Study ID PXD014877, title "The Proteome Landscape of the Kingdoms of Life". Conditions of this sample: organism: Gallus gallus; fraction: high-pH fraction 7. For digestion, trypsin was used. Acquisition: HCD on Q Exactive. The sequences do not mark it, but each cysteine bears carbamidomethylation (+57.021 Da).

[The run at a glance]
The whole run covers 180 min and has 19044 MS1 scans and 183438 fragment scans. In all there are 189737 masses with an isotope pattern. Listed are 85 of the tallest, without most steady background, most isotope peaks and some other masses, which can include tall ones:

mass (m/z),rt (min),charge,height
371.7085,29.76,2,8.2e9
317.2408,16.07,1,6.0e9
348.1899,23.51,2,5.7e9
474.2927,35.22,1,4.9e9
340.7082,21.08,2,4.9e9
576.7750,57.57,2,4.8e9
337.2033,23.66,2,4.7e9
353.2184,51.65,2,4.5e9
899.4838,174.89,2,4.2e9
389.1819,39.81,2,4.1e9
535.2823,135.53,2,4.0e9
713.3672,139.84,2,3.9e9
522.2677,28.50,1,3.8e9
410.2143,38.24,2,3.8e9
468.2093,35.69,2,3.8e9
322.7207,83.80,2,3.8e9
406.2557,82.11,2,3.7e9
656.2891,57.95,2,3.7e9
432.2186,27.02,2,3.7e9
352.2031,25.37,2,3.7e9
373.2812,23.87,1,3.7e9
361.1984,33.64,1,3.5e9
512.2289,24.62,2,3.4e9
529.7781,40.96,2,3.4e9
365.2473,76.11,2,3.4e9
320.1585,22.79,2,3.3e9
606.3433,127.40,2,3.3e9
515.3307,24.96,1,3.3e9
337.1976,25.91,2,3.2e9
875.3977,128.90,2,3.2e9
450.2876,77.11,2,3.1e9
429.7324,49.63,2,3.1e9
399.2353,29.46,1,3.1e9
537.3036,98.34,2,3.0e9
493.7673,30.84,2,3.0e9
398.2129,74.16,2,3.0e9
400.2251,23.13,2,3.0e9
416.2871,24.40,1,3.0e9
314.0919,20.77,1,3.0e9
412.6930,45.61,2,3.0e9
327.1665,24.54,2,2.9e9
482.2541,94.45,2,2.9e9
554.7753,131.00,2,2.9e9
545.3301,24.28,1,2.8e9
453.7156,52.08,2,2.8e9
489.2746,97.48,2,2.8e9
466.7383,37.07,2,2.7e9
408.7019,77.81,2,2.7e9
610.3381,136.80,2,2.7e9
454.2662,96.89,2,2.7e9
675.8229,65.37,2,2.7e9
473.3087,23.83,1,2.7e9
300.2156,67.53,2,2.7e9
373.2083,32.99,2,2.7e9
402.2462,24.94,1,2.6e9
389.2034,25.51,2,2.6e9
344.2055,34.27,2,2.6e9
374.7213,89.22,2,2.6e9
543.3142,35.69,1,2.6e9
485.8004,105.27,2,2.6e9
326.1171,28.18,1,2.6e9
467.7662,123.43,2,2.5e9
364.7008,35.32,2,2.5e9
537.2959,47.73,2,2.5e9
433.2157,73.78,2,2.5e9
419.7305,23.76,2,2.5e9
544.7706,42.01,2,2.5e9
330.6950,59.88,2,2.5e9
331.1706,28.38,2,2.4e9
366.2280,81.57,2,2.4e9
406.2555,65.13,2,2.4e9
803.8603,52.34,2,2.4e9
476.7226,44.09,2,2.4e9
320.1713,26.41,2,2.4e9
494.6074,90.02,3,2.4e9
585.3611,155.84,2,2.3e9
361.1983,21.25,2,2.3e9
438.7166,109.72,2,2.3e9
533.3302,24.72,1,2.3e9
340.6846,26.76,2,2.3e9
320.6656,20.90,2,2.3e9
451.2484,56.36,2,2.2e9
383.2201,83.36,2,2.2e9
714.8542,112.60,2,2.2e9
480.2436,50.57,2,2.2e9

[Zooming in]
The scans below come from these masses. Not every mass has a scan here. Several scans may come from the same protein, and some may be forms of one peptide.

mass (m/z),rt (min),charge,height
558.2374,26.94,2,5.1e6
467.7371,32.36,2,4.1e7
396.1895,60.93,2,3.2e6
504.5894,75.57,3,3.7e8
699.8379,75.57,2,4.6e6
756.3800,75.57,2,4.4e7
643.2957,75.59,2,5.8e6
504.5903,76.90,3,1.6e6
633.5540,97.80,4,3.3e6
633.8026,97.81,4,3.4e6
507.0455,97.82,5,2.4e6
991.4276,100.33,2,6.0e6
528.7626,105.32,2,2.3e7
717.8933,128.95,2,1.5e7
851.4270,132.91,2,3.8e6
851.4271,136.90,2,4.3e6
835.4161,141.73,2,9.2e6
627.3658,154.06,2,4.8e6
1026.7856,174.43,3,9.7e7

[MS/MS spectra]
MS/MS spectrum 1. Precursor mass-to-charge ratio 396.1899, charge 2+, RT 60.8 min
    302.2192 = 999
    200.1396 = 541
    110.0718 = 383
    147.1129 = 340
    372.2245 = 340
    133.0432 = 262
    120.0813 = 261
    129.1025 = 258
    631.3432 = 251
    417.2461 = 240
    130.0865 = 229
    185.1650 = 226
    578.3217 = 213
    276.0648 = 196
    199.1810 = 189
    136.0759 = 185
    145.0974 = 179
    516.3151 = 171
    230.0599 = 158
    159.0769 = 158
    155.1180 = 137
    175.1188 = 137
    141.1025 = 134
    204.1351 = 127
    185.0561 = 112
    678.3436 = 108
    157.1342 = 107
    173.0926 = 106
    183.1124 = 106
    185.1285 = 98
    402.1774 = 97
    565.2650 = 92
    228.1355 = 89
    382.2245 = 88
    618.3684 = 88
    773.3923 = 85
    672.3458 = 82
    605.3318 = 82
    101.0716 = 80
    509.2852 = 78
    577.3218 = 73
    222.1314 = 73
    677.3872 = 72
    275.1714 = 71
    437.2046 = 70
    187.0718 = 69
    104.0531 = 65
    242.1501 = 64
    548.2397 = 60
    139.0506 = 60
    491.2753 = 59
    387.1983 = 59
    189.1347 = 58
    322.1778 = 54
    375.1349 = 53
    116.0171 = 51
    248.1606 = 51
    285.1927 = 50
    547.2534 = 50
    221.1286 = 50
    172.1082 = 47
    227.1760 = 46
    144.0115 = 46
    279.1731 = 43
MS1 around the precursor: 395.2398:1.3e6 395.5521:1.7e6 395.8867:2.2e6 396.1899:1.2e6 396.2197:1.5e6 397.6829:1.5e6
Sequences that fit:
1. CDQLAGK	moderate
Peak labels: 101.0716 imm Q; 129.1025 y_1-H2O; 130.0865 y_1-NH3; 133.0432 a_1; 147.1129 y_1; 204.1351 y_2; 275.1714 y_3; 276.0648 b_2; 516.3151 y_5; 631.3432 y_6

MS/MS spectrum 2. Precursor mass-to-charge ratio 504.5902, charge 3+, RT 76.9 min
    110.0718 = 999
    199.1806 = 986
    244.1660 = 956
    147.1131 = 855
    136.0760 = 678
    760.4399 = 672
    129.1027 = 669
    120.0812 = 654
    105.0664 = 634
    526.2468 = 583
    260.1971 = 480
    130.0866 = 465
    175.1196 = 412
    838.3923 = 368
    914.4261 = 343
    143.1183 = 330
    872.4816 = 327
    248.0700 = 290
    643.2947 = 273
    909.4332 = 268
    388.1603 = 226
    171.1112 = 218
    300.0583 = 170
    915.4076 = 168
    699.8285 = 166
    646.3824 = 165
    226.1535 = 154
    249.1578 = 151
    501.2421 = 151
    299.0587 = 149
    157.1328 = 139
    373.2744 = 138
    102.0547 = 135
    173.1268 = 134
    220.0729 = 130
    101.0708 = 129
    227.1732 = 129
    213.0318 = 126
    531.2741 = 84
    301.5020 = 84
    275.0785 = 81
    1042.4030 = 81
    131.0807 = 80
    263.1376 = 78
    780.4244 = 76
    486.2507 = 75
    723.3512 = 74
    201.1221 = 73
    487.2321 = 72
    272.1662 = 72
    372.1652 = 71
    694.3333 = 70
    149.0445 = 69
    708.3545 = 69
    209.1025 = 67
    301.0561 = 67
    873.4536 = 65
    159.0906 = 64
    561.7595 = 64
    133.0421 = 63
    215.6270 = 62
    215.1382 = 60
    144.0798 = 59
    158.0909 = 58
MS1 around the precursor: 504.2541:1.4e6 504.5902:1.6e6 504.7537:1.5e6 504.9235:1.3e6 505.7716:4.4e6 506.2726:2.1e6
Sequences that fit:
1. LLYAHGYYTGEPK	very strong
Peak labels: 102.0547 imm E; 110.0718 imm H; 129.1027 y_1-H2O; 130.0866 y_1-NH3; 136.0760 imm Y; 147.1131 y_1; 199.1806 a_2; 209.1025 int AH; 226.1535 y_2-H2O; 227.1732 b_2; 244.1660 y_2; 372.1652 int YAH; 526.2468 y_9++; 531.2741 y_5; 561.7595 y_10++; 643.2947 y_11++; 694.3333 y_6; 699.8285 y_12++; 914.4261 y_8

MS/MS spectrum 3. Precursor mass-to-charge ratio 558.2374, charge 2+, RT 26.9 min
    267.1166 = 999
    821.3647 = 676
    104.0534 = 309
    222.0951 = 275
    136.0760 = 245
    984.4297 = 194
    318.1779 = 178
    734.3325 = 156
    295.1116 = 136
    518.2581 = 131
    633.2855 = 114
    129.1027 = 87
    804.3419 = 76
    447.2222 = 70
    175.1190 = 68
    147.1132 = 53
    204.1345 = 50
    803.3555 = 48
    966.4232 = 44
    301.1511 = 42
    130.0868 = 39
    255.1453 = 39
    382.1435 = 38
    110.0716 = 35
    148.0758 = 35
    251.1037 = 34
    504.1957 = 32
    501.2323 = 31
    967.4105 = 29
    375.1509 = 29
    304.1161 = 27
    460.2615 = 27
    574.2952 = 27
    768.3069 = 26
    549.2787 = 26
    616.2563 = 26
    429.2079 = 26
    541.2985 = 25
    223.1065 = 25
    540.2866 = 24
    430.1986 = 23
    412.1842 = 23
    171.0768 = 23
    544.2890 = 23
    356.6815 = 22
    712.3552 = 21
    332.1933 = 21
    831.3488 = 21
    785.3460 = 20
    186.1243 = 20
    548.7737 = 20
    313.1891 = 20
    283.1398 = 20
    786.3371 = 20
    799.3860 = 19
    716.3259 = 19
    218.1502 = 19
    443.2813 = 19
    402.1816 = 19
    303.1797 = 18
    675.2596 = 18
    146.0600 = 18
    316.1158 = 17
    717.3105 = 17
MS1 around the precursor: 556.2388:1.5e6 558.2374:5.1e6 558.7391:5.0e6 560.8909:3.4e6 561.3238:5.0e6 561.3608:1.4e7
Sequences that fit:
1. MYSTDAENGK	very strong
Peak labels: 104.0534 imm M; 129.1027 y_1-H2O; 130.0868 y_1-NH3; 136.0760 imm Y; 147.1132 y_1; 186.1243 y_2-H2O; 204.1345 y_2; 223.1065 int YS-CO; 251.1037 int YS; 267.1166 a_2; 295.1116 b_2; 301.1511 y_3-NH3; 304.1161 int STD; 316.1158 int DAE; 318.1779 y_3; 375.1509 int STDA; 382.1435 b_3; 402.1816 y_8-H2O++; 429.2079 y_4-H2O; 430.1986 y_4-NH3; 447.2222 y_4; 501.2323 y_5-NH3; 518.2581 y_5; 616.2563 y_6-NH3; 633.2855 y_6; 716.3259 y_7-H2O; 717.3105 y_7-NH3; 734.3325 y_7; 803.3555 y_8-H2O; 804.3419 y_8-NH3; 821.3647 y_8; 966.4232 y_9-H2O; 967.4105 y_9-NH3; 984.4297 y_9

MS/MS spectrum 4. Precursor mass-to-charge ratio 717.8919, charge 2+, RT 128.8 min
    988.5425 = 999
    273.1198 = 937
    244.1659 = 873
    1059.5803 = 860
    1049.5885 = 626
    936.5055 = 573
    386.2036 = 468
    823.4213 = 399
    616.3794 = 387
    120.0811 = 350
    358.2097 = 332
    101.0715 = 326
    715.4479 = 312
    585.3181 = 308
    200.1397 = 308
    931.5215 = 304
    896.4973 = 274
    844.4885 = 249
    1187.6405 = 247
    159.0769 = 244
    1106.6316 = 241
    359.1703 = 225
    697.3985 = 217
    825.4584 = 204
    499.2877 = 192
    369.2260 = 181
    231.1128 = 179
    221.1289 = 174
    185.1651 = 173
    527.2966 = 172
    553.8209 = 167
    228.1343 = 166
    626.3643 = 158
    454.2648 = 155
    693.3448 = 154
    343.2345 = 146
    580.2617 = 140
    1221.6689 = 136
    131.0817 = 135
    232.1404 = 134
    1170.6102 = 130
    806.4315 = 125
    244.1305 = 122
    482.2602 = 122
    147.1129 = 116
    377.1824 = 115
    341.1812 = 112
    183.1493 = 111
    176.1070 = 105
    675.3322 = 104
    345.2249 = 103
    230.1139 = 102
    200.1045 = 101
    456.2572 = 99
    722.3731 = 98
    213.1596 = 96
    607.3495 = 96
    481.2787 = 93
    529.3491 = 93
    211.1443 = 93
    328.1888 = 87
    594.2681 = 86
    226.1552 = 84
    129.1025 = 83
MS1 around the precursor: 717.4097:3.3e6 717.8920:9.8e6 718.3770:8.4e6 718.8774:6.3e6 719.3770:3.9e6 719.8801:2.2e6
Sequences that fit:
1. SANILLTDTYVPK	strong
Peak labels: 129.1025 y_1-H2O; 131.0817 a_2; 147.1129 y_1; 159.0769 b_2; 226.1552 y_2-H2O; 244.1659 y_2; 273.1198 b_3; 343.2345 y_3; 358.2097 a_4; 386.2036 b_4; 481.2787 b_5-H2O; 482.2602 b_5-NH3; 499.2877 b_5; 607.3495 y_5; 722.3731 y_6; 823.4213 y_7; 936.5055 y_8; 1049.5885 y_9
Likely also present: VLDPLAQAVASPPR, charge 2, m/z 717.41; its peaks: 213.1596 b_2; 328.1888 b_3; 369.2260 y_3; 456.2572 y_4; 527.2966 y_5; 626.3643 y_6; 697.3985 y_7; 825.4584 y_8; 896.4973 y_9; 1106.6316 y_11

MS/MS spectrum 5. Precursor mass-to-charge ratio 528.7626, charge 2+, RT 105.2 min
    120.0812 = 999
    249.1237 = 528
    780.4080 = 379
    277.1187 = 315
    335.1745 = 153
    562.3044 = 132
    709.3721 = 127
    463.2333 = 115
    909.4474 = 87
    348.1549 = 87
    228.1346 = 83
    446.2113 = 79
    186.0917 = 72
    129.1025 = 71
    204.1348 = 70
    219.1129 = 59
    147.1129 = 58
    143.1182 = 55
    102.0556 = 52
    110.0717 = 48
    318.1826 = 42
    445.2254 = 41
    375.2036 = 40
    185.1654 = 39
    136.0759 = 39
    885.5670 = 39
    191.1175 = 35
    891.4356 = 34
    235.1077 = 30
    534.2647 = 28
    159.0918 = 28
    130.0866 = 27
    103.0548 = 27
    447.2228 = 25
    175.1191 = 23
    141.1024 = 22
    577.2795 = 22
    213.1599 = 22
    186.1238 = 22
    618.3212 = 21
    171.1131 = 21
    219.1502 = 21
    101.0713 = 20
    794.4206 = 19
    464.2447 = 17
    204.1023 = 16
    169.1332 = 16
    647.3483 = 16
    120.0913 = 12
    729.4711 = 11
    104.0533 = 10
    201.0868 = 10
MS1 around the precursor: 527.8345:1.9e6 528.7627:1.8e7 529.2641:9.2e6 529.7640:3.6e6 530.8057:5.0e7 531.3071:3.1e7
Sequences that fit:
1. FEAFVQMGK	very strong
Peak labels: 101.0713 imm Q; 102.0556 imm E; 104.0533 imm M; 120.0812 imm F; 129.1025 y_1-H2O; 130.0866 y_1-NH3; 147.1129 y_1; 186.1238 y_2-H2O; 191.1175 int AF-CO; 201.0868 int EA; 204.1348 y_2; 219.1129 int AF; 228.1346 int VQ; 249.1237 a_2; 277.1187 b_2; 318.1826 int AFV; 335.1745 y_3; 348.1549 b_3; 375.2036 int FVQ; 445.2254 y_4-H2O; 446.2113 y_4-NH3; 447.2228 int EAFV; 463.2333 y_4; 562.3044 y_5; 709.3721 y_6; 780.4080 y_7; 891.4356 y_8-H2O; 909.4474 y_8

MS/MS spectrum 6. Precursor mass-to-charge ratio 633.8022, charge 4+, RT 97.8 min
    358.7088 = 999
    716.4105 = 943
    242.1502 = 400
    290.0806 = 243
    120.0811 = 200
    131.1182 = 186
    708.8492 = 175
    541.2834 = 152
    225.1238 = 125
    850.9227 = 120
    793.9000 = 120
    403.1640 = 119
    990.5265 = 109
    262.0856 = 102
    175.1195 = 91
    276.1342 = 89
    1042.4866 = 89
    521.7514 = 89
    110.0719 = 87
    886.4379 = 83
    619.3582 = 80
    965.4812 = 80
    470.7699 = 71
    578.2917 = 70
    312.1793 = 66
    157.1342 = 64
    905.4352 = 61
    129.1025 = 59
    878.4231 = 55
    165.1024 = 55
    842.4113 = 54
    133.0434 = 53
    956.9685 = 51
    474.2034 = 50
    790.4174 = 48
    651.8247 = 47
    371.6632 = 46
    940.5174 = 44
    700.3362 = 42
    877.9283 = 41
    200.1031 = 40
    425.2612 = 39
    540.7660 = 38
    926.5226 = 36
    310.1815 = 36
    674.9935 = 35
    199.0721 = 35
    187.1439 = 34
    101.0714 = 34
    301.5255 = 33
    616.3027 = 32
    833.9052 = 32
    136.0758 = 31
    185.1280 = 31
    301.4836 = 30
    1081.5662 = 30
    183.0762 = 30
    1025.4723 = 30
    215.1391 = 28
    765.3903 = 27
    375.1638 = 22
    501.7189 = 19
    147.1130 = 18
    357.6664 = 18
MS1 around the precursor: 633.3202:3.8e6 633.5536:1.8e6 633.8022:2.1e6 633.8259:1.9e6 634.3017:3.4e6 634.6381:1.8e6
Sequences that fit:
1. CEIAQGTANGINFLHDNNHIHR with an M+1 precursor	strong
2. CEIAQ[Deamidated]GTANGINFLHDNNHIHR	very weak
The 1 Da shift has two readings: isotope or deamidation.
Peak labels, taking the likeliest candidate: 101.0714 imm Q; 110.0719 imm H; 120.0811 imm F; 133.0434 a_1; 175.1195 y_1; 262.0856 a_2; 290.0806 b_2; 312.1793 y_2; 375.1638 a_3; 403.1640 b_3; 425.2612 y_3; 474.2034 b_4; 521.7514 y_8++; 578.2917 y_9++; 651.8247 y_10++; 700.3362 y_11-NH3++; 708.8492 y_11++; 765.3903 y_12++; 790.4174 y_6; 793.9000 y_13++; 842.4113 y_14-NH3++; 850.9227 y_14++; 877.9283 y_15-NH3++; 878.4231 y_15-NH3++ isotope; 886.4379 y_15++; 905.4352 y_7; 956.9685 y_17-NH3++; 965.4812 y_17++; 1025.4723 y_8-NH3; 1042.4866 y_8

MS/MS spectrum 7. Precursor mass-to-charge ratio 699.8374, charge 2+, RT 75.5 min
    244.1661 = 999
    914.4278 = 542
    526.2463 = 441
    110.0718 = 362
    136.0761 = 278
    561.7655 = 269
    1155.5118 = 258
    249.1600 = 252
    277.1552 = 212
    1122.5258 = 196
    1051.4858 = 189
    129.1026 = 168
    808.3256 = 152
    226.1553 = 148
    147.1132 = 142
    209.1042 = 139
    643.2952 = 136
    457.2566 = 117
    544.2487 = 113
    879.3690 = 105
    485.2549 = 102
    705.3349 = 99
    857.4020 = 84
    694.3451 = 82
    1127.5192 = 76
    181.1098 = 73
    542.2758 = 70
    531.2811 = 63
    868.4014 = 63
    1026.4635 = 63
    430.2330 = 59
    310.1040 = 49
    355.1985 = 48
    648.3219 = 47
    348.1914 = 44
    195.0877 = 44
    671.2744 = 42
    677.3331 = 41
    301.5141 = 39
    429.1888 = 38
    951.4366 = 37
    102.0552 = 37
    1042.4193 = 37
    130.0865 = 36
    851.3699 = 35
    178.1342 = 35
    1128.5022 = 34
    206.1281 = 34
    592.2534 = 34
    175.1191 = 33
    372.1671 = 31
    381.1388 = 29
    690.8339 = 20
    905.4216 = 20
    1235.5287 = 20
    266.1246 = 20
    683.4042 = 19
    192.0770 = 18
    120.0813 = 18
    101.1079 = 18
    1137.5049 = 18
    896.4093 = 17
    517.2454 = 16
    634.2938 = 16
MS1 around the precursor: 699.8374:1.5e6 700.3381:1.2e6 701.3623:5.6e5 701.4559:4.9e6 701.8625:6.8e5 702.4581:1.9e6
Against scan 2, this peptide measures about 113.09 Da lighter. Recurring here: that scan's y_1, y_2, y_5, y_6, y_8, y_9++, y_10++ and y_11++.
Sequences that fit:
1. LYAHGYYTGEPK	very strong
Peak labels: 101.1079 imm K; 102.0552 imm E; 110.0718 imm H; 129.1026 y_1-H2O; 130.0865 y_1-NH3; 136.0761 imm Y; 147.1132 y_1; 181.1098 int AH-CO; 195.0877 int HG; 209.1042 int AH; 226.1553 y_2-H2O; 244.1661 y_2; 249.1600 a_2; 266.1246 int AHG; 277.1552 b_2; 348.1914 b_3; 355.1985 y_3-H2O; 372.1671 int YAH; 429.1888 int YAHG; 430.2330 y_4; 457.2566 a_4; 485.2549 b_4; 517.2454 y_9-H2O++; 526.2463 y_9++; 531.2811 y_5; 542.2758 b_5; 561.7655 y_10++; 634.2938 y_11-H2O++; 643.2952 y_11++; 690.8339 p-H2O++; 694.3451 y_6; 705.3349 b_6; 857.4020 y_7; 868.4014 b_7; 896.4093 y_8-H2O; 914.4278 y_8; 951.4366 b_8-H2O; 1026.4635 b_9; 1051.4858 y_9; 1122.5258 y_10; 1127.5192 a_10; 1137.5049 b_10-H2O; 1155.5118 b_10

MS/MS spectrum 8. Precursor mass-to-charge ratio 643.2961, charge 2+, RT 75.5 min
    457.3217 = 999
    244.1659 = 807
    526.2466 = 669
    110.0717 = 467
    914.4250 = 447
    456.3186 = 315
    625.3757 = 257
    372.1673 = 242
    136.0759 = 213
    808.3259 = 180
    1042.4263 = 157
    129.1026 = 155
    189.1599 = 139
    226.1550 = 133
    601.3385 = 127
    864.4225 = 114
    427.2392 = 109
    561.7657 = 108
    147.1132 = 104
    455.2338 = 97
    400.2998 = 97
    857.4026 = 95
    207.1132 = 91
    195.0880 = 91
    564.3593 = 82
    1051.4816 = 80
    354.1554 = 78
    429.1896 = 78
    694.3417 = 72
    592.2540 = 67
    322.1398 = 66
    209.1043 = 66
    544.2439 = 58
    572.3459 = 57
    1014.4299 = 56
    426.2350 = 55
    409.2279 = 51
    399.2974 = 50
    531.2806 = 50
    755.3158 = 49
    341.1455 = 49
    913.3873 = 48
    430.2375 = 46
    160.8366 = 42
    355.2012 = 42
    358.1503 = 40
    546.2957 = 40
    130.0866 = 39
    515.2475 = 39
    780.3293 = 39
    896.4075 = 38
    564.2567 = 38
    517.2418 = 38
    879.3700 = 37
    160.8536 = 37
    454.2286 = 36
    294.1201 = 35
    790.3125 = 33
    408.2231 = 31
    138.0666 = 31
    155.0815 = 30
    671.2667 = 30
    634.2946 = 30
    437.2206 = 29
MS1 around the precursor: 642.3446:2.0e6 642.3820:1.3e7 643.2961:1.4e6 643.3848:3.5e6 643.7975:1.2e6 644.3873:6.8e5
Compared with scan 7, the neutral mass is about 113.08 Da lighter. The two peak together, so the shorter may have broken off the longer in the ion source. Shared peaks include that scan's y_2, y_5, y_6, y_7, y_8, y_9, y_9++ and y_10++. Moved by the same mass: that scan's b_4 to 372.1673 (b_3 here), b_5 to 429.1896 (b_4 here), b_6 to 592.2540 (b_5 here), b_7 to 755.3158 (b_6 here), b_9 to 913.3873 (b_8 here).
Sequences that fit:
1. YAHGYYTGEPK	very strong
Peak labels: 110.0717 imm H; 129.1026 y_1-H2O; 130.0866 y_1-NH3; 136.0759 imm Y; 147.1132 y_1; 195.0880 int HG; 207.1132 a_2; 209.1043 int AH; 226.1550 y_2-H2O; 244.1659 y_2; 322.1398 int YTG; 354.1554 b_3-H2O; 355.2012 y_3-H2O; 358.1503 int HGY; 372.1673 b_3; 429.1896 b_4; 517.2418 y_9-H2O++; 526.2466 y_9++; 531.2806 y_5; 561.7657 y_10++; 564.2567 a_5; 592.2540 b_5; 634.2946 p-H2O++; 694.3417 y_6; 755.3158 b_6; 857.4026 y_7; 896.4075 y_8-H2O; 913.3873 b_8; 914.4250 y_8; 1014.4299 a_9; 1042.4263 b_9; 1051.4816 y_9

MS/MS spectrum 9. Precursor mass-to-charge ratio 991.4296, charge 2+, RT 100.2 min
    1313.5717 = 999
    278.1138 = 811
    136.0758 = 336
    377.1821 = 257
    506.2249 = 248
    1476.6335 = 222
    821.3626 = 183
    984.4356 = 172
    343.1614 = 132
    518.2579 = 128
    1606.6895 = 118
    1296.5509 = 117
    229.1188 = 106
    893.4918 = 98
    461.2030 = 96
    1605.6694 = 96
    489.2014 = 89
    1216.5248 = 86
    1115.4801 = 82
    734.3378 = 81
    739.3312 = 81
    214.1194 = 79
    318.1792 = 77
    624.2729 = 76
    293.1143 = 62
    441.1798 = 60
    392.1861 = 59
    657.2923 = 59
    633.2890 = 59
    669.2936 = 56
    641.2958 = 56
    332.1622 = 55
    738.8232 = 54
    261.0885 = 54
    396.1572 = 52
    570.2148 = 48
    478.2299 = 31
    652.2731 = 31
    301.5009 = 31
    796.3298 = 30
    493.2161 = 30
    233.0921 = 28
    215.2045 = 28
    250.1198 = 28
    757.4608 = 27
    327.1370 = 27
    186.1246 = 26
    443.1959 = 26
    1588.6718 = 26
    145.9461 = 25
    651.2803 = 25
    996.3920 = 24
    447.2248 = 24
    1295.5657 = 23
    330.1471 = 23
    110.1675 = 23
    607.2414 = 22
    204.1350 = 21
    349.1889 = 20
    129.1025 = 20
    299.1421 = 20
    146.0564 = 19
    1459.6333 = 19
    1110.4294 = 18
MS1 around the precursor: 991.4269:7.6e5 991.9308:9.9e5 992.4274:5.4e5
Relative to scan 3, this peptide measures about 866.38 Da heavier. The peaks in common include that scan's y_2, y_3, y_4, y_5, y_6, y_7, y_8 and y_9.
Sequences that fit:
1. YNVEYPTMYSTDAENGK	very strong
Peak labels: 129.1025 y_1-H2O; 136.0758 imm Y; 186.1246 y_2-H2O; 204.1350 y_2; 214.1194 int NV; 229.1188 int VE; 250.1198 a_2; 261.0885 b_2-NH3; 278.1138 b_2; 293.1143 int EY; 318.1792 y_3; 330.1471 int PTM; 343.1614 int NVE; 349.1889 a_3; 377.1821 b_3; 392.1861 int VEY; 447.2248 y_4; 478.2299 a_4; 489.2014 b_4-NH3; 493.2161 int YPTM; 506.2249 b_4; 518.2579 y_5; 633.2890 y_6; 641.2958 a_5; 651.2803 b_5-H2O; 652.2731 b_5-NH3; 657.2923 y_12++; 669.2936 b_5; 734.3378 y_7; 738.8232 y_13++; 739.3312 y_13++ isotope; 821.3626 y_8; 984.4356 y_9; 1115.4801 y_10; 1216.5248 y_11; 1295.5657 y_12-H2O; 1296.5509 y_12-NH3; 1313.5717 y_12; 1459.6333 y_13-NH3; 1476.6335 y_13; 1588.6718 y_14-NH3; 1605.6694 y_14

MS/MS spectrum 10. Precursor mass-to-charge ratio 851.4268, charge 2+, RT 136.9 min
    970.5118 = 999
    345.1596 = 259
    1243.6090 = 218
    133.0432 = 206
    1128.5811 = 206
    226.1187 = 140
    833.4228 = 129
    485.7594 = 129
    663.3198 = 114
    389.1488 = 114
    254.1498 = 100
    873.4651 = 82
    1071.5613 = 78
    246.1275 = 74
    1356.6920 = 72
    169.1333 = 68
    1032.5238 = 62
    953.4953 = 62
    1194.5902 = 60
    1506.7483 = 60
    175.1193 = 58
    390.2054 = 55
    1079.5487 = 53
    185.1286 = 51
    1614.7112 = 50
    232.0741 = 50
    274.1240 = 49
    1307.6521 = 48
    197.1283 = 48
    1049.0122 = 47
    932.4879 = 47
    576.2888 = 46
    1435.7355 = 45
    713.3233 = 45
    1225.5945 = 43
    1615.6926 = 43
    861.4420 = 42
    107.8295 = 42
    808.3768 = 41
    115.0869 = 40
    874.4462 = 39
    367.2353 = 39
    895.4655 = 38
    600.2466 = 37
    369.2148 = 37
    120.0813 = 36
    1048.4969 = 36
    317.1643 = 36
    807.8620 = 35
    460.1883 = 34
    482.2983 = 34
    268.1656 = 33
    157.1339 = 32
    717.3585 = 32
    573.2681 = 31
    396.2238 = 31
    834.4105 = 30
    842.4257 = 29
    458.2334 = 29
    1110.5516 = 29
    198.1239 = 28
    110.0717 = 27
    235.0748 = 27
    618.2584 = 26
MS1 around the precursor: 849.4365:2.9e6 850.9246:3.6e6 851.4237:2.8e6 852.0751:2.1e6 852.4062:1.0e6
Sequences that fit:
1. LACLDGTPPISWNTR with an M+1 precursor	very strong
Peak labels: 133.0432 imm C(cam); 157.1339 a_2; 175.1193 y_1; 185.1286 b_2; 232.0741 int AC; 246.1275 int CL-CO; 274.1240 int CL; 317.1643 a_3; 345.1596 b_3; 389.1488 int CLD; 460.1883 int ACLD; 485.7594 y_8++; 573.2681 b_5; 576.2888 y_4; 663.3198 y_5; 713.3233 b_7-H2O; 873.4651 y_7; 970.5118 y_8; 1071.5613 y_9; 1128.5811 y_10; 1225.5945 y_11-H2O; 1243.6090 y_11; 1356.6920 y_12

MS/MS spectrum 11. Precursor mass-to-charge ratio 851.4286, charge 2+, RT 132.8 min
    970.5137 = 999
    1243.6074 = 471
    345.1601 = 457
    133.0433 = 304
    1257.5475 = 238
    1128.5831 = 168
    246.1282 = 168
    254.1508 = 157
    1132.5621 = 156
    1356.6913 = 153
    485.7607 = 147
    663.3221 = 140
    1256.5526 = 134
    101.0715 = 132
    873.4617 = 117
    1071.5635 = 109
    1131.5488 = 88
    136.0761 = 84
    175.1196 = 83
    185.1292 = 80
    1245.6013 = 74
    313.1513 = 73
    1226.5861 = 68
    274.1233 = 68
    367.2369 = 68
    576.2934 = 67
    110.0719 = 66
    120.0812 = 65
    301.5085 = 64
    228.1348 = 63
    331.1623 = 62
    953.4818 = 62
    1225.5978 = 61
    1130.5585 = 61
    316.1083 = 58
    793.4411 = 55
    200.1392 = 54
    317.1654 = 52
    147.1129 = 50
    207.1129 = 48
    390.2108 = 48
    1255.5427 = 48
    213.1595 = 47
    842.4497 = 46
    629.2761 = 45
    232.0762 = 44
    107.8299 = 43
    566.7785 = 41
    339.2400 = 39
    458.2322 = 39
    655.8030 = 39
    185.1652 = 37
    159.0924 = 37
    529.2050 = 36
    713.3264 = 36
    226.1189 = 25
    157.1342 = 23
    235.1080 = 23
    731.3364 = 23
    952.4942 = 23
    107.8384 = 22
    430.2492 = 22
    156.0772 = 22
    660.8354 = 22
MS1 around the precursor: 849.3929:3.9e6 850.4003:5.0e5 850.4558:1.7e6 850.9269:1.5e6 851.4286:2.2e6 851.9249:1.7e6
Sequences that fit:
1. LACLDGTPPISWNTR with an M+1 precursor	very strong
Peak labels: 133.0433 imm C(cam); 157.1342 a_2; 159.0924 imm W; 175.1196 y_1; 185.1292 b_2; 232.0762 int AC; 246.1282 int CL-CO; 274.1233 int CL; 317.1654 a_3; 345.1601 b_3; 390.2108 y_3; 485.7607 y_8++; 576.2934 y_4; 663.3221 y_5; 713.3264 b_7-H2O; 731.3364 b_7; 873.4617 y_7; 952.4942 y_8-H2O; 953.4818 y_8-NH3; 970.5137 y_8; 1071.5635 y_9; 1128.5831 y_10; 1225.5978 y_11-H2O; 1226.5861 y_11-NH3; 1243.6074 y_11; 1356.6913 y_12

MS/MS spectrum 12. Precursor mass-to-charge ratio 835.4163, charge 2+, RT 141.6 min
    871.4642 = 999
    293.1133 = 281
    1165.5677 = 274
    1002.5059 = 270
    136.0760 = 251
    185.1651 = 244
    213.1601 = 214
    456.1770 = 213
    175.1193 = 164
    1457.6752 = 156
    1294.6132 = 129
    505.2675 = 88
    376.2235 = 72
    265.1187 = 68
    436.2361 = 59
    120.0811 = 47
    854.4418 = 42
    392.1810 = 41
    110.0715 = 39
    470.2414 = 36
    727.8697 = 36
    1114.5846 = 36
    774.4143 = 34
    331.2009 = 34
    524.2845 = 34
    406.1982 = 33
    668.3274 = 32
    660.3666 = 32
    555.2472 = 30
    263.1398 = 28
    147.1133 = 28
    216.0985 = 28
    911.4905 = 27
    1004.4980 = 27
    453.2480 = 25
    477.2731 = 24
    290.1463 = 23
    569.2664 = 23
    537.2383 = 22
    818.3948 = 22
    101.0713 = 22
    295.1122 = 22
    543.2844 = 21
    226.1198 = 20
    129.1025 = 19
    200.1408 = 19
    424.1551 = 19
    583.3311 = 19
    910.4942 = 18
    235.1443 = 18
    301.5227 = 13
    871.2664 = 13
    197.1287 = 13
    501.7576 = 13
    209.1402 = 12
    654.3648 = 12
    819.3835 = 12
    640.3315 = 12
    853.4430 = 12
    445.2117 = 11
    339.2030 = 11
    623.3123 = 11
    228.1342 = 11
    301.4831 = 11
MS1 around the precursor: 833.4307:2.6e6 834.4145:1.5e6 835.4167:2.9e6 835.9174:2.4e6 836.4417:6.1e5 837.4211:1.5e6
Sequences that fit:
1. LVYEYMPNGSLLDR	very strong
Peak labels: 136.0760 imm Y; 175.1193 y_1; 185.1651 a_2; 213.1601 b_2; 235.1443 int VY-CO; 263.1398 int VY; 265.1187 int YE-CO; 290.1463 y_2; 293.1133 int YE; 295.1122 int YM; 376.2235 b_3; 392.1810 int VYE; 424.1551 int EYM; 436.2361 y_8++; 456.1770 int YEY; 477.2731 a_4; 501.7576 y_9++; 505.2675 b_4; 555.2472 int VYEY; 640.3315 a_5; 660.3666 y_6; 668.3274 b_5; 774.4143 y_7; 854.4418 y_8-NH3; 871.4642 y_8; 1002.5059 y_9; 1165.5677 y_10; 1294.6132 y_11; 1457.6752 y_12

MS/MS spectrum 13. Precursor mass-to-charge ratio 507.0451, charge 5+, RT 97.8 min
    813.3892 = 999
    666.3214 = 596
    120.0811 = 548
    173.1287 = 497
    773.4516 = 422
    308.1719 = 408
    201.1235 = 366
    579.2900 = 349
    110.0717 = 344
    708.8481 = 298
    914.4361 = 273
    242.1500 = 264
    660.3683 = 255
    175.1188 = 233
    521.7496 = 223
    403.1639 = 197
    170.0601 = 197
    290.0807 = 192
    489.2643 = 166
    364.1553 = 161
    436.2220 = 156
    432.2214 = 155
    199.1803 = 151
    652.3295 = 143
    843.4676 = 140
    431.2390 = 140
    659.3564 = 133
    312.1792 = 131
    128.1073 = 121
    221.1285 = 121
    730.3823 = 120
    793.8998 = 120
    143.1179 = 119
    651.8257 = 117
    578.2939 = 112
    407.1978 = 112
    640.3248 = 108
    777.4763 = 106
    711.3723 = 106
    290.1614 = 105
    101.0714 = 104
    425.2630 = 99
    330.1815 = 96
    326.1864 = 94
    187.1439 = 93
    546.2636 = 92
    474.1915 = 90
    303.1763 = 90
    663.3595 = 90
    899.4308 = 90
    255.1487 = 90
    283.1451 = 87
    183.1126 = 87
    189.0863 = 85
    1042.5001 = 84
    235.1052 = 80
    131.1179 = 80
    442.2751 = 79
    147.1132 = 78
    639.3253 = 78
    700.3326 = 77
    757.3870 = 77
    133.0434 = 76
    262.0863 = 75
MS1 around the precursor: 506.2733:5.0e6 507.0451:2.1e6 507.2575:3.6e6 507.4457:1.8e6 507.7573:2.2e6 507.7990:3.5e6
Sequences that fit:
1. CEIAQGTANGINFLHDNNHIHR	strong
Peak labels: 101.0714 imm Q; 110.0717 imm H; 120.0811 imm F; 133.0434 a_1; 175.1188 y_1; 262.0863 a_2; 290.0807 b_2; 312.1792 y_2; 403.1639 b_3; 425.2630 y_3; 521.7496 y_8++; 578.2939 y_9++; 651.8257 y_10++; 652.3295 y_10++ isotope; 700.3326 y_11-NH3++; 708.8481 y_11++; 793.8998 y_13++; 1042.5001 y_8
Likely also present: VTFSFEAGR, charge 2, m/z 507.25; its peaks: 201.1235 b_2; 303.1763 y_3; 432.2214 y_4; 579.2900 y_5; 666.3214 y_6; 813.3892 y_7; 914.4361 y_8

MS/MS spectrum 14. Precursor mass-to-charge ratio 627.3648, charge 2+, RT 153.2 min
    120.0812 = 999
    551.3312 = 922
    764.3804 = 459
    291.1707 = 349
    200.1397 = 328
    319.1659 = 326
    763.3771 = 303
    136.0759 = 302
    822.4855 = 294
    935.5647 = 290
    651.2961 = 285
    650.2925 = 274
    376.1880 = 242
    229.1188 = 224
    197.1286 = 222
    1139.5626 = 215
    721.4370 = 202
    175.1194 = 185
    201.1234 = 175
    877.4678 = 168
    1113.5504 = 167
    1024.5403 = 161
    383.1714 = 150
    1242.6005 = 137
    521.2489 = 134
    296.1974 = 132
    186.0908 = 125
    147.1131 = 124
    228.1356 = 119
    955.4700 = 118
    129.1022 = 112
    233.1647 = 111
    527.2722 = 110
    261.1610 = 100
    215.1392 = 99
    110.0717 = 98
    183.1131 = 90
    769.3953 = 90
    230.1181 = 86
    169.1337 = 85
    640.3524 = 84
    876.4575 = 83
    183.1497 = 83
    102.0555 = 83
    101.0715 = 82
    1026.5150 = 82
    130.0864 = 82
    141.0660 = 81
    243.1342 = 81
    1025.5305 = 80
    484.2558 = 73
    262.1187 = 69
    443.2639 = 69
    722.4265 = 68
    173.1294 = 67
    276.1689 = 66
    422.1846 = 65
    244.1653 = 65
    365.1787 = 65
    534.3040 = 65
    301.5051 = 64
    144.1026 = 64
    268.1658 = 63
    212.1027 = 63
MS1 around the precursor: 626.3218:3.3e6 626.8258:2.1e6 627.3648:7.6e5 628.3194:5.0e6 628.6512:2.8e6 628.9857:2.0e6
Sequences that fit: none found
A peptide near this m/z would explain some peaks: IDFLLEVCSR, charge 2, m/z 626.32; its peaks: 175.1194 y_1; 229.1188 b_2; 376.1880 b_3; 422.1846 y_3; 521.2489 y_4; 650.2925 y_5; 763.3771 y_6; 876.4575 y_7

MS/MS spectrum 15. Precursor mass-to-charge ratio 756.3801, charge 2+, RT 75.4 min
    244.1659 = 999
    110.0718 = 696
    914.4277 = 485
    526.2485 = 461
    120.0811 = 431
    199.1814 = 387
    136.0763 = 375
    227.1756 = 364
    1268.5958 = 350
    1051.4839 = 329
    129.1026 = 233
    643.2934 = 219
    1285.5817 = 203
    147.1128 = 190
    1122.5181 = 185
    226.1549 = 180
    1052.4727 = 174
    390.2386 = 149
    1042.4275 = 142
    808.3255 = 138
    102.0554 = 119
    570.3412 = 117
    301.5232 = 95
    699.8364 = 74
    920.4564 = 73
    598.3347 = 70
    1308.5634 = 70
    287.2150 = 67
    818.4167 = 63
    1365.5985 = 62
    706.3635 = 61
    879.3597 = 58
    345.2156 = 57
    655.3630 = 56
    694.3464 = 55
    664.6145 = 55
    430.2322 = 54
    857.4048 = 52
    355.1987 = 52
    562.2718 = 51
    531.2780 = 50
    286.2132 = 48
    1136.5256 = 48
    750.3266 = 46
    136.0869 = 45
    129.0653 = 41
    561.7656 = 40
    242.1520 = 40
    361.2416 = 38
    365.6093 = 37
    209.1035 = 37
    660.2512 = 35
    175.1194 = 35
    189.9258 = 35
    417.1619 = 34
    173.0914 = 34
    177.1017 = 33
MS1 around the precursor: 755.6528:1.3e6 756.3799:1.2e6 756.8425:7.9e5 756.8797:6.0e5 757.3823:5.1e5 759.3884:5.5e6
Same neutral mass as scan 2, at another charge, but 2 min earlier. Recurring here: that scan's y_2, y_5, y_6, y_8, y_9++, y_10++, y_11++ and y_12++.
Sequences that fit:
1. LLYAHGYYTGEPK	very strong
Peak labels: 102.0554 imm E; 110.0718 imm H; 129.1026 y_1-H2O; 136.0763 imm Y; 147.1128 y_1; 199.1814 a_2; 209.1035 int AH; 226.1549 y_2-H2O; 227.1756 b_2; 244.1659 y_2; 355.1987 y_3-H2O; 390.2386 b_3; 430.2322 y_4; 526.2485 y_9++; 531.2780 y_5; 561.7656 y_10++; 562.2718 y_10++ isotope; 570.3412 a_5; 598.3347 b_5; 643.2934 y_11++; 655.3630 b_6; 694.3464 y_6; 699.8364 y_12++; 818.4167 b_7; 857.4048 y_7; 914.4277 y_8; 1051.4839 y_9; 1122.5181 y_10; 1268.5958 b_11; 1285.5817 y_11

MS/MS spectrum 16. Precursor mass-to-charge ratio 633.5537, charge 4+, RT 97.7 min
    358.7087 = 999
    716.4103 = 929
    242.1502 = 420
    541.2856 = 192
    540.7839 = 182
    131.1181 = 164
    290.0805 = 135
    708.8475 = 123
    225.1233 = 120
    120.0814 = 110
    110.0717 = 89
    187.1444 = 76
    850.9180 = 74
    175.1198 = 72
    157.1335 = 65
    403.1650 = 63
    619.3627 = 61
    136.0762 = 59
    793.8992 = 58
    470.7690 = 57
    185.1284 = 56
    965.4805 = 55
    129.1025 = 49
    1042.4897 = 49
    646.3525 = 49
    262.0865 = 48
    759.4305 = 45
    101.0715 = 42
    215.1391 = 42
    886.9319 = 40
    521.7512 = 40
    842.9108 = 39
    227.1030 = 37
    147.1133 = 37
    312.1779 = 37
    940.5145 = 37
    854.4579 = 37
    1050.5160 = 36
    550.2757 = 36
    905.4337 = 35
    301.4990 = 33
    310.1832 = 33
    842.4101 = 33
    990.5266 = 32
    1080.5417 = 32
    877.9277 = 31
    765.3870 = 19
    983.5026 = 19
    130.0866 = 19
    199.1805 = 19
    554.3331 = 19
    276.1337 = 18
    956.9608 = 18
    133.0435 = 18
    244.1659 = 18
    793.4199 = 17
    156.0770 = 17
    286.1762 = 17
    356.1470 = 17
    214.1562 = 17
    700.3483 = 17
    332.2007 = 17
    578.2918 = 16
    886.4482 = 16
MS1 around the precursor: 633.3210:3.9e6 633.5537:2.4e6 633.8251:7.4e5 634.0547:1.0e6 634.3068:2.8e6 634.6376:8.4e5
Same neutral mass as scan 13, in a different charge state and at about the same time. Recurring here: scan 13's b_3, y_1, y_2, y_8, y_8++, y_9++, y_11++ and y_13++.
Sequences that fit:
1. CEIAQGTANGINFLHDNNHIHR	very strong
Peak labels: 101.0715 imm Q; 110.0717 imm H; 120.0814 imm F; 133.0435 a_1; 175.1198 y_1; 262.0865 a_2; 290.0805 b_2; 312.1779 y_2; 403.1650 b_3; 521.7512 y_8++; 578.2918 y_9++; 708.8475 y_11++; 765.3870 y_12++; 793.8992 y_13++; 842.4101 y_14-NH3++; 842.9108 y_14-NH3++ isotope; 850.9180 y_14++; 877.9277 y_15-NH3++; 886.4482 y_15++; 905.4337 y_7; 956.9608 y_17-NH3++; 965.4805 y_17++; 1042.4897 y_8

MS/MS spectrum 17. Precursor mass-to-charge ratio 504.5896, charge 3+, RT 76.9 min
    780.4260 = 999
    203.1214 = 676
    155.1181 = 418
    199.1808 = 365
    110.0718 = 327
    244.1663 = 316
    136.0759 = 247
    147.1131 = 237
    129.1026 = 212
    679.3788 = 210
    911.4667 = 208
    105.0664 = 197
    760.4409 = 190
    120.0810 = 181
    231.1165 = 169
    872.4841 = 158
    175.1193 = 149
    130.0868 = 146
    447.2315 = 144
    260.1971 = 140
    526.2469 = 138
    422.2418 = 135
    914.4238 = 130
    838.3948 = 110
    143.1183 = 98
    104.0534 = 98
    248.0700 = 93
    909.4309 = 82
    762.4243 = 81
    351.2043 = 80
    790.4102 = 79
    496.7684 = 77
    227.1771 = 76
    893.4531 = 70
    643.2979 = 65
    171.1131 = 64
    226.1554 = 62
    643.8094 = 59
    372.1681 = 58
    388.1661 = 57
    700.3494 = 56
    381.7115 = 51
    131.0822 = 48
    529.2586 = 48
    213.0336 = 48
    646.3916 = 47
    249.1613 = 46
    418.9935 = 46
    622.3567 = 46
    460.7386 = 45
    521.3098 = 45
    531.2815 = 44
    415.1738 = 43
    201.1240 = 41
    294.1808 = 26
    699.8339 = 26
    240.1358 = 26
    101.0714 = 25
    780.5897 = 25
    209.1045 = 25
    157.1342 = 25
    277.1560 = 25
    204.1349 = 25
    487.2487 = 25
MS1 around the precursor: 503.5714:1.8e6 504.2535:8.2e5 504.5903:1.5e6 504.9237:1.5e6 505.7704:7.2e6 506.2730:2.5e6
The same neutral mass as scan 15, in a different charge state, but 2 min later. Recurring here: that scan's b_2, y_1, y_2, y_5, y_8, y_9++, y_11++ and y_12++.
Sequences that fit:
1. LLYAHGYYTGEPK	very strong
Peak labels: 110.0718 imm H; 129.1026 y_1-H2O; 130.0868 y_1-NH3; 136.0759 imm Y; 147.1131 y_1; 199.1808 a_2; 226.1554 y_2-H2O; 227.1771 b_2; 244.1663 y_2; 372.1681 int YAH; 526.2469 y_9++; 531.2815 y_5; 643.2979 y_11++; 699.8339 y_12++; 914.4238 y_8

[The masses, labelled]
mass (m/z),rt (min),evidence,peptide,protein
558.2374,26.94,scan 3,MYSTDAENGK,MGST3
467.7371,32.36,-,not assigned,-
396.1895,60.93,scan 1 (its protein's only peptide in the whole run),CDQLAGK (uncertain),"Uncharacterized protein (A0A3B6LGN2), if the peptide is right (rests on one peptide)"
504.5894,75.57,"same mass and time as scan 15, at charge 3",LLYAHGYYTGEPK,MGST3
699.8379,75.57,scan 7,LYAHGYYTGEPK,MGST3
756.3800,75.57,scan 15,LLYAHGYYTGEPK,MGST3
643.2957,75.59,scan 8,YAHGYYTGEPK,MGST3
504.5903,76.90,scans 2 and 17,LLYAHGYYTGEPK,MGST3
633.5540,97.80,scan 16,CEIAQGTANGINFLHDNNHIHR,IRAK4
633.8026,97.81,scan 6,CEIAQGTANGINFLHDNNHIHR with an M+1 precursor,IRAK4
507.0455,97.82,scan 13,CEIAQGTANGINFLHDNNHIHR,IRAK4
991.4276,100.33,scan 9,YNVEYPTMYSTDAENGK,MGST3
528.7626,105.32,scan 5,FEAFVQMGK,IRAK4
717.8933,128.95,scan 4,SANILLTDTYVPK,IRAK4
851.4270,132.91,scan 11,LACLDGTPPISWNTR with an M+1 precursor,IRAK4
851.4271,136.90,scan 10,LACLDGTPPISWNTR with an M+1 precursor,IRAK4
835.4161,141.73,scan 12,LVYEYMPNGSLLDR,IRAK4
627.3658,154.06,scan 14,not assigned,-
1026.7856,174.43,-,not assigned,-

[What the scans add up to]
- Scans 2, 3, 7, 8, 9, 15 and 17: 5 peptides of Glutathione S-transferase 3, mitochondrial (MGST3, A0A8V0Y7H9). These scans cover residues 36-52 and 98-110 of its 143 residues.
- Scans 4, 5, 6, 10, 11, 12, 13 and 16: 5 peptides of Interleukin-1 receptor-associated kinase 4 (IRAK4, A0A8V0XDR5). These scans cover residues 56-64, 265-315 and 319-331 of its 464 residues.